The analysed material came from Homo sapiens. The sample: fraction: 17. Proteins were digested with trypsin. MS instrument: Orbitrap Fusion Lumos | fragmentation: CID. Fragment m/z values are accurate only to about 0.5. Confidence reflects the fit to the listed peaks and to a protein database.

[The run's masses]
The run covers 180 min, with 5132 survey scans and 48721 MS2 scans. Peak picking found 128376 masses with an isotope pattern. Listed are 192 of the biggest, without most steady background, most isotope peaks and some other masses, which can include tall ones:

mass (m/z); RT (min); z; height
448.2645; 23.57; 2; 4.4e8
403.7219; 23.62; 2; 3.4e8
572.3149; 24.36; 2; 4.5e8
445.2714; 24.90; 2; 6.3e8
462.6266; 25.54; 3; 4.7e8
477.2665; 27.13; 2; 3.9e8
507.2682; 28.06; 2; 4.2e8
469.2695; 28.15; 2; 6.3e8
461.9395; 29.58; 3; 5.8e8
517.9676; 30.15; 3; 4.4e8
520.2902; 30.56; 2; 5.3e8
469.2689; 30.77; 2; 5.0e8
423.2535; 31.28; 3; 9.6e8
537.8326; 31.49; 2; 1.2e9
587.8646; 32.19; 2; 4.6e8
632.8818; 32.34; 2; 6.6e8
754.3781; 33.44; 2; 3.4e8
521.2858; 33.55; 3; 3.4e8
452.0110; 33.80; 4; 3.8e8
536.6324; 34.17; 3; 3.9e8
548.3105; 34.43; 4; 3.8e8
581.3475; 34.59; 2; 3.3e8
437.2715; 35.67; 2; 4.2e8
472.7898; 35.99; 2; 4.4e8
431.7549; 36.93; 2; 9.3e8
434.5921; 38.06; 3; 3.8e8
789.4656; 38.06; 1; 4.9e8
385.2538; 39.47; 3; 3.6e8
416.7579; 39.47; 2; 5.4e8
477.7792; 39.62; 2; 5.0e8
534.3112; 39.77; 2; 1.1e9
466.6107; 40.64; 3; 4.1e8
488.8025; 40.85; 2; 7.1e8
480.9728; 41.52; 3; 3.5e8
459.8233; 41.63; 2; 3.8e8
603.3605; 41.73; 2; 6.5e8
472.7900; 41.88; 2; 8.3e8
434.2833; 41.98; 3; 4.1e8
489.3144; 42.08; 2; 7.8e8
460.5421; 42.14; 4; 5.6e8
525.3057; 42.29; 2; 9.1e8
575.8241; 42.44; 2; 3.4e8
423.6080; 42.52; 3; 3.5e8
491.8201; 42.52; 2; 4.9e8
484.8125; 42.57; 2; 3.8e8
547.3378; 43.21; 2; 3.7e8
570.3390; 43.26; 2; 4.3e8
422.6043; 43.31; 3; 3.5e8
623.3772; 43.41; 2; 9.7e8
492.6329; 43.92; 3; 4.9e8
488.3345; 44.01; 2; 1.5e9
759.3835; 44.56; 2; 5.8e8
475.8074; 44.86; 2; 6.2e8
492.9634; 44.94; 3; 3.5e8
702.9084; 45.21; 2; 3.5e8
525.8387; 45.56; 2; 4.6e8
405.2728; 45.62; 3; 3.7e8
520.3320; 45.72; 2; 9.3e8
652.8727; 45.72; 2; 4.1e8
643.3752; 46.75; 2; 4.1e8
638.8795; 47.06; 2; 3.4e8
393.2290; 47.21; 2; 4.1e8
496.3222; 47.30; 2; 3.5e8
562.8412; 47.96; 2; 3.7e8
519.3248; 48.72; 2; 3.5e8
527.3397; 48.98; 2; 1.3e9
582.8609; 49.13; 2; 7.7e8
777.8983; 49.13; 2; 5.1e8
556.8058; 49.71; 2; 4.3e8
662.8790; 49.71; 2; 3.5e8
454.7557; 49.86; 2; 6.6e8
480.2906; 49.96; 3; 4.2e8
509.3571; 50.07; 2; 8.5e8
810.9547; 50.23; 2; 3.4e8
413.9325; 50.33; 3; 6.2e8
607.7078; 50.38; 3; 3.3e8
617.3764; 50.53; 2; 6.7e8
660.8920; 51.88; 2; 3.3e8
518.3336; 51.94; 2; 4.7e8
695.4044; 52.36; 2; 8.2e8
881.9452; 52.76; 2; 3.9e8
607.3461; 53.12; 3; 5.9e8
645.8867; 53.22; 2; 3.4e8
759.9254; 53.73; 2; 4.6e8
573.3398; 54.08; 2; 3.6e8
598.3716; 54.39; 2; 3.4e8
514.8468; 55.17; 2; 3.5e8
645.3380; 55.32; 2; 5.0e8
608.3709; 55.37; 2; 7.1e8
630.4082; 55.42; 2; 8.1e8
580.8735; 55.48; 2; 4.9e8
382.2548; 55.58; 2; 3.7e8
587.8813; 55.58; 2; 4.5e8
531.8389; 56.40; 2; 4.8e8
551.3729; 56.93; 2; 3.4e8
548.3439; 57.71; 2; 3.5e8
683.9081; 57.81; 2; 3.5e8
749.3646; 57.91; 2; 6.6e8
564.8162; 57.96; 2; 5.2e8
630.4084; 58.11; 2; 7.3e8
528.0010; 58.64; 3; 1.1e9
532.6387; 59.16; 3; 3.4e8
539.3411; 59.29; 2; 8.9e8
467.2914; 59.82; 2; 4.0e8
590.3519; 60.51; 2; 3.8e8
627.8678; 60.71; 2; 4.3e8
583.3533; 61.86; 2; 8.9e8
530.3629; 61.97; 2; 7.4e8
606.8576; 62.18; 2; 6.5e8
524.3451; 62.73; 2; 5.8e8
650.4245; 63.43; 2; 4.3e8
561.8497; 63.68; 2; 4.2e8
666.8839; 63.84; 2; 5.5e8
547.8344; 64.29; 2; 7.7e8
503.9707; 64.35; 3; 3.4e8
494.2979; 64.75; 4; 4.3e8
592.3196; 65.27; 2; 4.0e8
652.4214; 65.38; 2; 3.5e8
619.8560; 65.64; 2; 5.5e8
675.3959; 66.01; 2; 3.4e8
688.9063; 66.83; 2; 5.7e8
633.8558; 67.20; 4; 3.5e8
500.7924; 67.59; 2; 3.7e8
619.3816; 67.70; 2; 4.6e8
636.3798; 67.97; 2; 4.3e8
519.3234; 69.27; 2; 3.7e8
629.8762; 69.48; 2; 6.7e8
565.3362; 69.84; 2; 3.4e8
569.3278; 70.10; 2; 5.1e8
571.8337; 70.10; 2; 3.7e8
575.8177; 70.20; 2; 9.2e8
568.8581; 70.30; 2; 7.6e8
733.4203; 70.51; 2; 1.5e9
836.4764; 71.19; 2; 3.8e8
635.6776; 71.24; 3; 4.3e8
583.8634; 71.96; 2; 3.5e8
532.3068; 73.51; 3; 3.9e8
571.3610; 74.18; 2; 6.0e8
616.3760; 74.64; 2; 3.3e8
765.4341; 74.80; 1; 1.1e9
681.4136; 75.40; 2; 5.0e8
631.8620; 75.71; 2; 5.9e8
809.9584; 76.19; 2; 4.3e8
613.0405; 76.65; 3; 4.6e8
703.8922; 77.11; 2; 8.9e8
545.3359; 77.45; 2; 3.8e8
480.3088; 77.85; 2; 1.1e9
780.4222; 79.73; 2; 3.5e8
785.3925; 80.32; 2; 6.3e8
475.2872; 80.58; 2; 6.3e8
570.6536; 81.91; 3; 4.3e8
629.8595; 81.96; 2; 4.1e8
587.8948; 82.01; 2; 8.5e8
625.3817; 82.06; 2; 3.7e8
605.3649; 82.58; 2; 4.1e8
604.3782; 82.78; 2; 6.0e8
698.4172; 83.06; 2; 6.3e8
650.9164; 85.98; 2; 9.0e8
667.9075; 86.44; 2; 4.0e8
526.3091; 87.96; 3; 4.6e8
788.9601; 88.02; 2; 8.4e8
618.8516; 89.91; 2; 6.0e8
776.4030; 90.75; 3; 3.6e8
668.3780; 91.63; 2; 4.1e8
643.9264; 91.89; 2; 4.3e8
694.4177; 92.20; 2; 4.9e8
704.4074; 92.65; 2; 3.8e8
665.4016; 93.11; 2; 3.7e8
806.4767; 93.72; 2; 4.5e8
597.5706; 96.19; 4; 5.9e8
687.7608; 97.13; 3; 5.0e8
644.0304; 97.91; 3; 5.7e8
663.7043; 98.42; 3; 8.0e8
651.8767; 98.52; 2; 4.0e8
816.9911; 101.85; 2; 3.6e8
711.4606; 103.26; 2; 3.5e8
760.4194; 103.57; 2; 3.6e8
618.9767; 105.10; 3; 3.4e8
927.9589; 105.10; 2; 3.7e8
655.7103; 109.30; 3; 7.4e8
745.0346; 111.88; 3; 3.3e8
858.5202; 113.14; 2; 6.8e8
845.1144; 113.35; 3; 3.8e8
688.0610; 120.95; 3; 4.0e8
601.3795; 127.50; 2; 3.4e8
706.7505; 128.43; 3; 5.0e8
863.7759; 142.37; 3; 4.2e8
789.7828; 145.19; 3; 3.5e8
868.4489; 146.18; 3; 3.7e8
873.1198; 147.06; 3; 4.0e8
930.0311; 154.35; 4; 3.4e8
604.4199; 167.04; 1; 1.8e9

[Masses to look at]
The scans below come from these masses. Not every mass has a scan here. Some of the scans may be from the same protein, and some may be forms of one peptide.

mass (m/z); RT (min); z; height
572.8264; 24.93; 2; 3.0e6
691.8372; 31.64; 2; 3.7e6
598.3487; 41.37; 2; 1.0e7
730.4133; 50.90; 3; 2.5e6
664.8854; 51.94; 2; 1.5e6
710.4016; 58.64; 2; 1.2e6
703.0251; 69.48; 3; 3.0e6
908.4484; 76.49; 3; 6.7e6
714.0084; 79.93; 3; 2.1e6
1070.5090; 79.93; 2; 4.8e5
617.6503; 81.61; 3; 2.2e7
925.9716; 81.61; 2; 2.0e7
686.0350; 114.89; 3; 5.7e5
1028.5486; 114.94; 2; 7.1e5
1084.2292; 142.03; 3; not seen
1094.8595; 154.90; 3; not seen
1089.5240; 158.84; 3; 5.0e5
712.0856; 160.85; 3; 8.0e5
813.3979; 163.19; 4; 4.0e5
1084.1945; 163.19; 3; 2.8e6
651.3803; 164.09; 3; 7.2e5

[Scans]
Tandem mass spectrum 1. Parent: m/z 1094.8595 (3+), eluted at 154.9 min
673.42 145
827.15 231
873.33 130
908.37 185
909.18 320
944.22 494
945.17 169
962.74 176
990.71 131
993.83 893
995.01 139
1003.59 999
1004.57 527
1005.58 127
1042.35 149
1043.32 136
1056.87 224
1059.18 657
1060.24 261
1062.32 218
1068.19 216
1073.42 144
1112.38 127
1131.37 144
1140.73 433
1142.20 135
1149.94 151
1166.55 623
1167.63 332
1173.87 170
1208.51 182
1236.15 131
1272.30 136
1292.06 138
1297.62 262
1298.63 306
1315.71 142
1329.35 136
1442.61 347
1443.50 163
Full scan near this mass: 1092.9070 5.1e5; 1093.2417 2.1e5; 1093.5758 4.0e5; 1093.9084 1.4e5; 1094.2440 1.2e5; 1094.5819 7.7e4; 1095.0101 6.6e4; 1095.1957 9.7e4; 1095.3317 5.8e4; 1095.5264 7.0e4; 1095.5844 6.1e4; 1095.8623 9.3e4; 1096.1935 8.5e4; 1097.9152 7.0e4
Labelled peaks: y8 at 1003.59, y9 +Y at 1166.55, y10 +M at 1297.62, b4 at 673.42, b9 at 1208.51, b11 +SM[+15.9949] at 1442.61, b13²⁺ +PL at 827.15, b14²⁺ +Y at 908.37, b15²⁺ +A at 944.22, b16²⁺ +V at 993.83, b17²⁺ +M at 1059.18, b18²⁺ +Y at 1140.73, y8 iso1 at 1004.57, y9 iso1 at 1167.63, b11 iso1 at 1443.50
Peptide call: [+229.1629]-NEAETTSM[+15.9949]VSM[+15.9949]PLYAVMYPVFNELER
Conf.: fairly confident
Close rivals: none in contention
Source protein: Programmed cell death protein 10 (PDCD10, Q9BUL8)

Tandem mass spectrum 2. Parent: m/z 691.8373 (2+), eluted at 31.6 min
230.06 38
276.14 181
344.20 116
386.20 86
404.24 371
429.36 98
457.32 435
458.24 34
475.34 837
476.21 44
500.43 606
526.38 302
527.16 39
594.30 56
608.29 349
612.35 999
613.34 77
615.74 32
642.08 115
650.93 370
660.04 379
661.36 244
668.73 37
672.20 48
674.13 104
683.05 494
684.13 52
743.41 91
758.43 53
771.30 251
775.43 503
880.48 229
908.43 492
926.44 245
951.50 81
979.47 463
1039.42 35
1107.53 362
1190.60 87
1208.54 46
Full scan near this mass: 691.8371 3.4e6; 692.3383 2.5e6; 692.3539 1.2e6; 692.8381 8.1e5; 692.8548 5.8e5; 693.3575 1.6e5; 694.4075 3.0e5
Labelled peaks: y2 +TR at 276.14, y3 +Q at 404.24, y4 +A at 475.34, y5 +H at 612.35, y6 +Y at 775.43, y7 +C[+47.9847] at 926.44, y8 +L at 1039.42, b1 +[+229.1629]-N at 344.20, b2 +L at 457.32, b3 +C[+47.9847] at 608.29, b4 +Y at 771.30, b5 +H at 908.43, b6 +A at 979.47, b7 +Q at 1107.53, b8 +T at 1208.54, y3-H2O at 386.20, y5-H2O at 594.30, y6-NH3 at 758.43, b8-H2O at 1190.60, a2 at 429.36, a4 at 743.41, a5 at 880.48, a6 at 951.50, p-H2O²⁺ at 683.05, y4 iso1 at 476.21, y5 iso1 at 613.34
Peptide call: [+229.1629]-NLC[+47.9847]YHAQTR
Conf.: fairly confident
Close rivals: none in contention
Source protein: E3 ubiquitin-protein ligase HUWE1 (HUWE1, Q7Z6Z7)

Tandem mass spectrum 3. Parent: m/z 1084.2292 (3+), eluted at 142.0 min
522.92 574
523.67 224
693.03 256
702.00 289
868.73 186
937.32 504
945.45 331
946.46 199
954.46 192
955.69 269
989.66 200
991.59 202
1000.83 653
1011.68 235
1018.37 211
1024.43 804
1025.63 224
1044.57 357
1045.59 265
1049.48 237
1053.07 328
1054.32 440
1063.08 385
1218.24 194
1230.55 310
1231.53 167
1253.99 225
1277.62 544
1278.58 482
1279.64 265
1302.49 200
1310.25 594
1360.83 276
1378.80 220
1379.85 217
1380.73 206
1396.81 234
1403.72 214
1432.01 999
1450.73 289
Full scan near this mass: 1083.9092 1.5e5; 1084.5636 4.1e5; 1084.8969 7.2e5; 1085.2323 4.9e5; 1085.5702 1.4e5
Labelled peaks: y9 at 954.46, y12 +PLL at 1277.62, y13 +T at 1378.80, y17²⁺ at 868.73, b7 at 945.45, b8 +V at 1044.57, b8²⁺ at 522.92, b10 +AD at 1230.55, b12²⁺ +AT at 702.00, b17²⁺ at 937.32, y10-H2O at 1049.48, b7 iso1 at 946.46, b8 iso1 at 1045.59, b10 iso1 at 1231.53, y12 iso1 at 1278.58, y13 iso1 at 1379.85
Peptide call: [+229.1629]-ELAC[+57.0215]AGNVADATLSAQATPLLHALTAAHAY
Conf.: tentative
Close rivals: none in contention
Source protein: E3 ubiquitin-protein ligase HUWE1 (HUWE1, Q7Z6Z7), if the peptide is right

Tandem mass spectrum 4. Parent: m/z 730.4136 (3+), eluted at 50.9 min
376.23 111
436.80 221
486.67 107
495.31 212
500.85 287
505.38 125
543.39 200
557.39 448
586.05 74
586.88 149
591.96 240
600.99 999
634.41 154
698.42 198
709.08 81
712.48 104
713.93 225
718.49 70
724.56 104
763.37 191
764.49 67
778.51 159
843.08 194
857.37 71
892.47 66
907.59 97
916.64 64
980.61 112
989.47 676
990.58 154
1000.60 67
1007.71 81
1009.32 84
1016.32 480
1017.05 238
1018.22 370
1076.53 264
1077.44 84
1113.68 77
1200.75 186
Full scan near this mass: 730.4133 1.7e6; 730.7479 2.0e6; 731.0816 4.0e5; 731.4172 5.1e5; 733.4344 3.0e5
Labelled peaks: y1 +K[+229.1629] at 376.23, y2 +E at 505.38, y3 +E at 634.41, y4 +E at 763.37, y5 +E at 892.47, y6 +P at 989.47, y6²⁺ at 495.31, y7 +S at 1076.53, b4²⁺ at 436.80, b5 +Q at 1000.60, b5²⁺ at 500.85, b6 +L at 1113.68, b6²⁺ at 557.39, b7 +S at 1200.75, b7²⁺ at 600.99, b9²⁺ +PE at 713.93, b10²⁺ +E at 778.51, b11²⁺ +E at 843.08, b12²⁺ +E at 907.59, b7-H2O²⁺ at 591.96, p-H2O³⁺ at 724.56, y6 iso1 at 990.58, y7 iso1 at 1077.44
Peptide call: [+229.1629]-GK[+229.1629]VEQLSPEEEEK[+229.1629]
Conf.: confident
Close rivals: none in contention
Source protein: Protein c-Fos (FOS, P01100)

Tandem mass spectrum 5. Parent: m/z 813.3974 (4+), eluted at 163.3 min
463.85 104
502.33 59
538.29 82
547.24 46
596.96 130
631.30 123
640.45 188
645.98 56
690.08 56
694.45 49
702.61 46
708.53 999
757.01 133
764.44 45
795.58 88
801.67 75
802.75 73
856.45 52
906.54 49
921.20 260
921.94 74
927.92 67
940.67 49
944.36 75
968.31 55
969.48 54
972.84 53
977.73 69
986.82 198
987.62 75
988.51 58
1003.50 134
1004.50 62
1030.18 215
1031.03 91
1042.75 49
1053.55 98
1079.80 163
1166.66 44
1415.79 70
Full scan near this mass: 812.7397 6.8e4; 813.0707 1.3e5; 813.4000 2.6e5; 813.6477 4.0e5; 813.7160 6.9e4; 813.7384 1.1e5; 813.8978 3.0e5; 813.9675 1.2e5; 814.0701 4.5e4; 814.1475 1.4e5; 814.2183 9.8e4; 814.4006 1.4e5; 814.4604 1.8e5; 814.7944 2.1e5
Relative to scan 1, the neutral mass is about 32.00 Da lighter. Recurring here: scan 1's y8 and y9. Shifted by that mass, divided by the ion's charge: scan 1's b15²⁺ to 927.92.
Labelled peaks: y7 at 906.54, y8 +P at 1003.50, y8²⁺ at 502.33, y9 +Y at 1166.66, y15²⁺ at 921.20, y16²⁺ +M at 986.82, y17²⁺ +S at 1030.18, y18²⁺ +V at 1079.80, b9²⁺ at 596.96, b15²⁺ at 927.92, b7-H2O at 944.36, b10²⁺ or y10-H2O²⁺ at 640.45, y8 iso1 at 1004.50
Peptide call: [+229.1629]-NEAETTSMVSMPLYAVMYPVFNELER
Conf.: fairly confident
Close rivals: none in contention
Source protein: Programmed cell death protein 10 (PDCD10, Q9BUL8)

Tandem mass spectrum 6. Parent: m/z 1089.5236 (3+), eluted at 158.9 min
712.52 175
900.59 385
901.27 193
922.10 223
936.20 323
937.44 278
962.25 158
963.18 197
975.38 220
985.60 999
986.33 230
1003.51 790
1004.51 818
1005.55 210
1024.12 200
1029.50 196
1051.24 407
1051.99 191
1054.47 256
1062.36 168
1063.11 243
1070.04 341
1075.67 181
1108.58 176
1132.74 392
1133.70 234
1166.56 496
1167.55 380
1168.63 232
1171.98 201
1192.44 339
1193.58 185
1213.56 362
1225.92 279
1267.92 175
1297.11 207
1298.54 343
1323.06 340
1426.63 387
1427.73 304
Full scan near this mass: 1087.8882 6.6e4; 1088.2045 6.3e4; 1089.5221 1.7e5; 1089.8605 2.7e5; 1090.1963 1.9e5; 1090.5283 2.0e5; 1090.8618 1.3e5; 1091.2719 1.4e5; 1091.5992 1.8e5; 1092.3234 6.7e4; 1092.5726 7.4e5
Labelled peaks: y8 at 1003.51, y9 +Y at 1166.56, b9 at 1192.44, b11 +SM[+15.9949] at 1426.63, b14²⁺ +PLY at 900.59, b15²⁺ +A at 936.20, b16²⁺ +V at 985.60, b17²⁺ +M at 1051.24, b18²⁺ +Y at 1132.74, y9 iso1 at 1167.55, b9 iso1 at 1193.58, b11 iso1 at 1427.73
Peptide call: [+229.1629]-NEAETTSMVSM[+15.9949]PLYAVMYPVFNELER
Conf.: tentative
Close rivals: [+229.1629]-NEAETTSM[+15.9949]VSMPLYAVMYPVFNELER (doubtful)
These differ only in where the modification sits.
Source protein: Programmed cell death protein 10 (PDCD10, Q9BUL8), if the peptide is right

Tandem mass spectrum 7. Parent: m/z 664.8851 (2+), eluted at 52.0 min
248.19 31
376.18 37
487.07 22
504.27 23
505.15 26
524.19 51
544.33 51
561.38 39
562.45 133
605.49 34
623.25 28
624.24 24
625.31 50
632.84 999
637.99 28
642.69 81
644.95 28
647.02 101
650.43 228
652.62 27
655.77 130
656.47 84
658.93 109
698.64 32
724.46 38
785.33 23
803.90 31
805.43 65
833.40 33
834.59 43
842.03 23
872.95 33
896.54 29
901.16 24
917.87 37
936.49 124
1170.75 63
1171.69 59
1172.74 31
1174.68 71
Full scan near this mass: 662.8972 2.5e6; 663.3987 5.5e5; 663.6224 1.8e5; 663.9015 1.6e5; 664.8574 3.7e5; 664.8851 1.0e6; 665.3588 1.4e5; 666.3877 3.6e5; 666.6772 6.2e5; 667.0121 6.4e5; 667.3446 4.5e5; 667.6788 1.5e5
Labelled peaks: y1 +K[+229.1629] at 376.18, y2 +Q at 504.27, y5 +TVT at 805.43, y6 +M at 936.49, b2 +[+229.1629]-YM at 524.19, b3 +T at 625.31, b4 +V at 724.46, p-H2O²⁺ at 655.77
Peptide call: [+229.1629]-YMTVTQK[+229.1629]
Conf.: confident
Close rivals: none in contention
Source protein: Origin recognition complex subunit 3 (ORC3, Q9UBD5)

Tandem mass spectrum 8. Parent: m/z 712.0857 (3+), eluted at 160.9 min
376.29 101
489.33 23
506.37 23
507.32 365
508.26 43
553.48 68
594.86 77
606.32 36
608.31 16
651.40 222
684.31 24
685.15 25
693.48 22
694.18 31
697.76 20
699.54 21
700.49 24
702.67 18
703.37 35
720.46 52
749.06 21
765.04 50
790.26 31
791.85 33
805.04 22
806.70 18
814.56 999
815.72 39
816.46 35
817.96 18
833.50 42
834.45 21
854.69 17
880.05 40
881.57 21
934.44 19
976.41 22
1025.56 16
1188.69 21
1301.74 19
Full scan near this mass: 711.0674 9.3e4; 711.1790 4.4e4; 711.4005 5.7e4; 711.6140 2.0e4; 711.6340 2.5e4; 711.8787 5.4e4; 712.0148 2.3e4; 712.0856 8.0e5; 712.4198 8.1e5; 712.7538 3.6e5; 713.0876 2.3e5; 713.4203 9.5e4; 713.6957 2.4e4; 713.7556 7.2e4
Labelled peaks: y1 +K[+229.1629] at 376.29, y2 +M at 507.32, y3 +V at 606.32, y4 +N at 720.46, y5 +L at 833.50, b3 +[+229.1629]-IPI at 553.48, b7 at 1025.56, b8 +Y at 1188.69, b8²⁺ at 594.86, b9 +I at 1301.74, b9²⁺ at 651.40, b11²⁺ +LN at 765.04, b12²⁺ +V at 814.56, b13²⁺ +M at 880.05, y2-H2O at 489.33, y4-NH3 at 703.37, y5-NH3 at 816.46, y2 iso1 at 508.26, y5 iso1 at 834.45
Peptide call: [+229.1629]-IPIPLM[+15.9949]DYILNVMK[+229.1629]
Conf.: confident
Close rivals: none in contention
Source protein: E3 ubiquitin-protein ligase HUWE1 (HUWE1, Q7Z6Z7)

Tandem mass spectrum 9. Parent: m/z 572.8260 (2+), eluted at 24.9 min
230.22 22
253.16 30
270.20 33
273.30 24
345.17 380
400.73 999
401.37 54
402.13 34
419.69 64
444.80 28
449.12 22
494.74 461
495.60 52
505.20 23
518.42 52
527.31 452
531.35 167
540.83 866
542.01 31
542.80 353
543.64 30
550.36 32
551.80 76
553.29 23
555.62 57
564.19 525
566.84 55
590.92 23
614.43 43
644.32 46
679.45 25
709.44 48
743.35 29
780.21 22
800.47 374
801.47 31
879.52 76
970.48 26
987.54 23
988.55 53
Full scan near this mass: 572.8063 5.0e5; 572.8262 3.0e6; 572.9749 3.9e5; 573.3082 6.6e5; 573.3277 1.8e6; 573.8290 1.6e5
Labelled peaks: y4 at 531.35, y6 +IR at 800.47, y6²⁺ at 400.73, b1 +[+229.1629]-D at 345.17, b3 +IR at 614.43, b6 +PVC[+57.0215] at 970.48, p-H2O²⁺ at 564.19, y6 iso1 at 801.47
Peptide call: [+229.1629]-DIRPVC[+57.0215]R
Conf.: leaning
Close rivals: none in contention
Source protein: ATP-dependent RNA helicase DDX39A (DDX39A, O00148), if the peptide is right

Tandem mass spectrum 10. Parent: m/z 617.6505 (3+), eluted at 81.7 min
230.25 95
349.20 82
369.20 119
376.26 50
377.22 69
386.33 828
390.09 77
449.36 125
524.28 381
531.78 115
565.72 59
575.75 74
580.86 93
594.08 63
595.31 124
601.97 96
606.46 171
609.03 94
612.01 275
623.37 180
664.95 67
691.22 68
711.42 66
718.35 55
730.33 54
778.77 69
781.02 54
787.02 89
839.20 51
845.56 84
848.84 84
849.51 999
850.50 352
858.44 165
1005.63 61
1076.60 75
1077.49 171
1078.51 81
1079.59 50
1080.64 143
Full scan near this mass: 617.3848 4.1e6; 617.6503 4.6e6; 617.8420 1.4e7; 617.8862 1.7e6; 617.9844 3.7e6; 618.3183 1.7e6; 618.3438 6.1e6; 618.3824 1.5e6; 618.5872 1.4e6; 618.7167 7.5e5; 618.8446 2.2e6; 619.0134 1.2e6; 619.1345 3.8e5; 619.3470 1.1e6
Labelled peaks: y5 at 691.22, y8²⁺ +NNQ at 524.28, b8²⁺ at 580.86, b12²⁺ at 839.20, p-H2O³⁺ at 612.01
Peptide call: [+229.1629]-INFLSNNQC[+57.0215]ENIR
Conf.: fairly confident
Close rivals: none in contention
Source protein: Origin recognition complex subunit 3 (ORC3, Q9UBD5)

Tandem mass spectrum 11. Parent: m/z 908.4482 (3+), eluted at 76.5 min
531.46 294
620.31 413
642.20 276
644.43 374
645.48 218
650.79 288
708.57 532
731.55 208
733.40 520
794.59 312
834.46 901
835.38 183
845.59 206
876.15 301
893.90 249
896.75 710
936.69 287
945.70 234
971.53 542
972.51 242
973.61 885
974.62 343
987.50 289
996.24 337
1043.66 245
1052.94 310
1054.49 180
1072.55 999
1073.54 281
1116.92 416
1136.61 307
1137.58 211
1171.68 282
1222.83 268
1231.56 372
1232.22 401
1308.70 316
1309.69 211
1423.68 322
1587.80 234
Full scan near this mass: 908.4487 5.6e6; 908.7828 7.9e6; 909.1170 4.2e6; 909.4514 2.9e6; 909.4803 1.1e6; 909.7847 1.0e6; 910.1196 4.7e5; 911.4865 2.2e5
Labelled peaks: y5 at 620.31, y6 +L at 733.40, y7 +T at 834.46, y8 +H at 971.53, y9 +T at 1072.55, y10 +V at 1171.68, y11²⁺ +E at 650.79, y12²⁺ +D at 708.57, y14 +GD at 1587.80, y14²⁺ at 794.59, y15²⁺ +Y at 876.15, b3 +[+229.1629]-TLS at 531.46, b4 +I at 644.43, b5 +S at 731.55, b6 +N at 845.59, b7 +Q at 973.61, b8 +Y at 1136.61, b10 +GD at 1308.70, b11 +D at 1423.68, b15²⁺ at 945.70, b16²⁺ +T at 996.24, b17²⁺ +L at 1052.94, b18²⁺ +Q at 1116.92, b20²⁺ +TE at 1231.56, y9-H2O at 1054.49, b15-H2O²⁺ at 936.69, b17-H2O²⁺ at 1043.66, b20-H2O²⁺ at 1222.83, y7 iso1 at 835.38, y8 iso1 at 972.51, b7 iso1 at 974.62, y9 iso1 at 1073.54, b8 iso1 at 1137.58, b10 iso1 at 1309.69
Peptide call: [+229.1629]-TLSISNQYGDDEVTHTLQTESR
Conf.: confident
Close rivals: none in contention
Source protein: Rhotekin (RTKN, Q9BST9)

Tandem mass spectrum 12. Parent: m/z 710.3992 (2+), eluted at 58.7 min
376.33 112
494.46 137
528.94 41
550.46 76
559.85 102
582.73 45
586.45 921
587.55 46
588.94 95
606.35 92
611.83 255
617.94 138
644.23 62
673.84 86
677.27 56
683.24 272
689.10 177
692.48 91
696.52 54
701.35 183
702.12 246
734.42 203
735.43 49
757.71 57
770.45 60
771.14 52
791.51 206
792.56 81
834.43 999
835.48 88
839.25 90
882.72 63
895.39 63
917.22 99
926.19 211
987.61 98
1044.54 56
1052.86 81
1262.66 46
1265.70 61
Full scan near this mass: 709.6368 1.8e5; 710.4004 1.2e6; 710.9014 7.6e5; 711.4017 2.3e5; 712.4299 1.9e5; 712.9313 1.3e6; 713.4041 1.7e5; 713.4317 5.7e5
Labelled peaks: y1 +K[+229.1629] at 376.33, y3 +PI at 586.45, b3 +[+229.1629]-SC[+57.0215]E at 606.35, b5 +ID at 834.43, b7 +PI at 1044.54, y3 iso1 at 587.55, b5 iso1 at 835.48
Peptide call: [+229.1629]-SC[+57.0215]EIDPIK[+229.1629]
Conf.: fairly confident
Close rivals: none in contention
Source protein: Ras GTPase-activating protein 2 (RASA2, Q15283)

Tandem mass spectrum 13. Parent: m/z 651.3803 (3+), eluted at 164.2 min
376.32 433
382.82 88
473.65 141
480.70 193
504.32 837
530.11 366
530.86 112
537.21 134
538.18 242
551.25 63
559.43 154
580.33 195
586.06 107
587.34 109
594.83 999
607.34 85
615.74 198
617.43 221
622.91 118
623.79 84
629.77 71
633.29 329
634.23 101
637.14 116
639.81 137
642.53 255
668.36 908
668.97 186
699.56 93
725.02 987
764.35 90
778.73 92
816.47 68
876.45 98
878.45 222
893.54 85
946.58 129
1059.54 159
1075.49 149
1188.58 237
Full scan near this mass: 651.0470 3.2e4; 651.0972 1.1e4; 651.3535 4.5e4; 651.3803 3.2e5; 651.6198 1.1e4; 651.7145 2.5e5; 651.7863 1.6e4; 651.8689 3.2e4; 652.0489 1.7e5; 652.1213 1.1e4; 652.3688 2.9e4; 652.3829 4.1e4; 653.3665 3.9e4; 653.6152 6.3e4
Labelled peaks: y1 +K[+229.1629] at 376.32, y2 +Q at 504.32, y4 +FL at 764.35, y4²⁺ at 382.82, y5 +E at 893.54, b6 at 946.58, b6²⁺ at 473.65, b7 +I at 1059.54, b7²⁺ at 530.11, b8 +E at 1188.58, b8²⁺ at 594.83, b9²⁺ +F at 668.36, b10²⁺ +L at 725.02, y5-NH3 at 876.45, y7-H2O²⁺ at 551.25, b3-NH3 at 587.34, b5-NH3 at 816.47, b8-H2O²⁺ at 586.06, y3 or y8²⁺ at 617.43
Peptide call: [+229.1629]-NLFDNLIEFLQK[+229.1629]
Conf.: confident
Close rivals: none in contention
Source protein: Origin recognition complex subunit 3 (ORC3, Q9UBD5)

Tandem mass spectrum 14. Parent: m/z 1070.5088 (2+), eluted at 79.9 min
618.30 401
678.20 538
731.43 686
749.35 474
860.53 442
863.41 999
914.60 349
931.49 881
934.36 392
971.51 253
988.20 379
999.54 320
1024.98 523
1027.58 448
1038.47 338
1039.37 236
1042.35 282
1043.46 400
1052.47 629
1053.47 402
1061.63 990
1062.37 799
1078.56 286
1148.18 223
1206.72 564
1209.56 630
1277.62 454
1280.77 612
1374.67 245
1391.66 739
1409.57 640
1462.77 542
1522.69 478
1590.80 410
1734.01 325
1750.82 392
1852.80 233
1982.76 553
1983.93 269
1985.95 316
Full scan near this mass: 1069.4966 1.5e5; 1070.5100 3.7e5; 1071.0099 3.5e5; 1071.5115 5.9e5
Labelled peaks: y5 at 618.30, y6 +I at 731.43, y7 +E at 860.53, y8 +A at 931.49, y9 +F at 1078.56, y10 +Q at 1206.72, y11 +A at 1277.62, y12 +N at 1391.66, y13 +A at 1462.77, y14 +Q at 1590.80, y15 +C[+57.0215] at 1750.82, b3 +[+229.1629]-C[+57.0215]C[+57.0215]Q at 678.20, b4 +A at 749.35, b5 +N at 863.41, b6 +A at 934.36, b8 +QF at 1209.56, b10 +AE at 1409.57, b11 +I at 1522.69, b14 +SEN at 1852.80, y12-NH3 at 1374.67, p-H2O²⁺ at 1061.63
Peptide call: [+229.1629]-C[+57.0215]C[+57.0215]QANAQFAEISENLR
Conf.: confident
Close rivals: none in contention
Source protein: Breakpoint cluster region protein (BCR, P11274)

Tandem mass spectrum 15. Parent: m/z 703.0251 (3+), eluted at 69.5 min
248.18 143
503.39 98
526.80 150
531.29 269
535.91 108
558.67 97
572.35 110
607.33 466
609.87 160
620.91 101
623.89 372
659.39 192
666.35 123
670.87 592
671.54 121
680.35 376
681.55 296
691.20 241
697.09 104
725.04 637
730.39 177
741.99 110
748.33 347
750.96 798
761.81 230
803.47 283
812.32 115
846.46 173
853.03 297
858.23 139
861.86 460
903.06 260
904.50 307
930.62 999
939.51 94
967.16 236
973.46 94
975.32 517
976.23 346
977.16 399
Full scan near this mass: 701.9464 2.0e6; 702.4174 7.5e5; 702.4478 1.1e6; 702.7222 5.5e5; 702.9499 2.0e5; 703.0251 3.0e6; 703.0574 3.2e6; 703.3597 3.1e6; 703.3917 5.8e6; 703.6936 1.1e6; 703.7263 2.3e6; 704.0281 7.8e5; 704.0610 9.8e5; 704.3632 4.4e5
Labelled peaks: y4 at 531.29, y5 +Q at 659.39, y6 +A at 730.39, y7 +Q at 858.23, y8 +D at 973.46, b4 at 572.35, b7 +QGF at 904.50, b8²⁺ +T at 503.39, b12²⁺ at 725.04, b14²⁺ +QD at 846.46, b15²⁺ +I at 903.06, b16²⁺ +Q at 967.16, b11-H2O²⁺ at 680.35, p-H2O³⁺ at 697.09
Peptide call: [+229.1629]-ASLAQGFTEDQAQDIQR
Conf.: fairly confident
Close rivals: none in contention
Source protein: Fanconi anemia group G protein (FANCG, O15287)

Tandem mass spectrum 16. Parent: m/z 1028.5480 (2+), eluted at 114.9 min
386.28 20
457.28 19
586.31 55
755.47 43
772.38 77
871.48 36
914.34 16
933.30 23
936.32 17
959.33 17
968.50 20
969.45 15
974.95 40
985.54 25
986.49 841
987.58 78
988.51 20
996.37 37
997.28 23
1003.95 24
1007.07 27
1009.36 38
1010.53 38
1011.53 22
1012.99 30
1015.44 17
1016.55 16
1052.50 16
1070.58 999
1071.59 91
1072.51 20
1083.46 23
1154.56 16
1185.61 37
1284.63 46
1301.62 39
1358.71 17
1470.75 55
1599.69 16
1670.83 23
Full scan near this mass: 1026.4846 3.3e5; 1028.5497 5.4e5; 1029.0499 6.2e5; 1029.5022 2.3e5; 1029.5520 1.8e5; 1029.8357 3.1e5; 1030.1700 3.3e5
Labelled peaks: y7 at 755.47, y10 +PAF at 1070.58, y11 +D at 1185.61, y12 +V at 1284.63, y14 +GE at 1470.75, y16 +AE at 1670.83, b2 +[+229.1629]-GV at 386.28, b3 +A at 457.28, b4 +E at 586.31, b6 +GE at 772.38, b7 +V at 871.48, b8 +D at 986.49, b9 +P at 1083.46, b10 +A at 1154.56, b11 +F at 1301.62, b12 +G at 1358.71, b8-H2O at 968.50, b8 iso1 at 987.58, y10 iso1 at 1071.59
Peptide call: [+229.1629]-GVAEGEVDPAFGPLEALR
Conf.: confident
Close rivals: none in contention
Source protein: Alpha-1,3-mannosyl-glycoprotein 4-beta-N-acetylglucosaminyltransferase B (MGAT4B, Q9UQ53)

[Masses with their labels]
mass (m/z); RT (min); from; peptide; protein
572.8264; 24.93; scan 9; [+229.1629]-DIRPVC[+57.0215]R (uncertain); DDX39A, if the peptide is right
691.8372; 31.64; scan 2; [+229.1629]-NLC[+47.9847]YHAQTR; HUWE1
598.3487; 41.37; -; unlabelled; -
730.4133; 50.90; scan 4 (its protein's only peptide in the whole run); [+229.1629]-GK[+229.1629]VEQLSPEEEEK[+229.1629]; FOS (rests on one peptide)
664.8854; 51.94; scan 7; [+229.1629]-YMTVTQK[+229.1629]; ORC3
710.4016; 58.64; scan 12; [+229.1629]-SC[+57.0215]EIDPIK[+229.1629]; RASA2
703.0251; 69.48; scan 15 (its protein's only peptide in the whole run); [+229.1629]-ASLAQGFTEDQAQDIQR; FANCG (rests on one peptide)
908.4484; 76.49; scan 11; [+229.1629]-TLSISNQYGDDEVTHTLQTESR; RTKN
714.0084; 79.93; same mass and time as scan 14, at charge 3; [+229.1629]-C[+57.0215]C[+57.0215]QANAQFAEISENLR; BCR
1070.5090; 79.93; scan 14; [+229.1629]-C[+57.0215]C[+57.0215]QANAQFAEISENLR; BCR
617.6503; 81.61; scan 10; [+229.1629]-INFLSNNQC[+57.0215]ENIR; ORC3
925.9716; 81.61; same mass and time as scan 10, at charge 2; [+229.1629]-INFLSNNQC[+57.0215]ENIR; ORC3
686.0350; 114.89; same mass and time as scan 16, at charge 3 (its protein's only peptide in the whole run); [+229.1629]-GVAEGEVDPAFGPLEALR; MGAT4B (rests on one peptide)
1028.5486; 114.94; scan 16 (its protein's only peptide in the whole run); [+229.1629]-GVAEGEVDPAFGPLEALR; MGAT4B (rests on one peptide)
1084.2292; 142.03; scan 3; [+229.1629]-ELAC[+57.0215]AGNVADATLSAQATPLLHALTAAHAY (uncertain); HUWE1, if the peptide is right
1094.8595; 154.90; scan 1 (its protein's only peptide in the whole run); [+229.1629]-NEAETTSM[+15.9949]VSM[+15.9949]PLYAVMYPVFNELER; PDCD10 (rests on one peptide)
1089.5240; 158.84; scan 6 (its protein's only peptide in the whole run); [+229.1629]-NEAETTSMVSM[+15.9949]PLYAVMYPVFNELER (only a guess); PDCD10, if the peptide is right (rests on one peptide)
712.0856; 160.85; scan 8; [+229.1629]-IPIPLM[+15.9949]DYILNVMK[+229.1629]; HUWE1
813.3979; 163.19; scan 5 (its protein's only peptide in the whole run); [+229.1629]-NEAETTSMVSMPLYAVMYPVFNELER; PDCD10 (rests on one peptide)
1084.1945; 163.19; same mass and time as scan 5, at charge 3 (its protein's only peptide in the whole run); [+229.1629]-NEAETTSMVSMPLYAVMYPVFNELER; PDCD10 (rests on one peptide)
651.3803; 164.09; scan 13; [+229.1629]-NLFDNLIEFLQK[+229.1629]; ORC3

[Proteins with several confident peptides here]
- Scans 2 and 8: 2 peptides of E3 ubiquitin-protein ligase HUWE1 (HUWE1, Q7Z6Z7). These scans cover residues 762-775 and 3211-3219 of its 4374 residues. Scan 3 may belong here too.
- Scans 7, 10 and 13: 3 peptides of Origin recognition complex subunit 3 (ORC3, Q9UBD5). These scans cover residues 68-79, 188-194 and 355-367 of its 711 residues.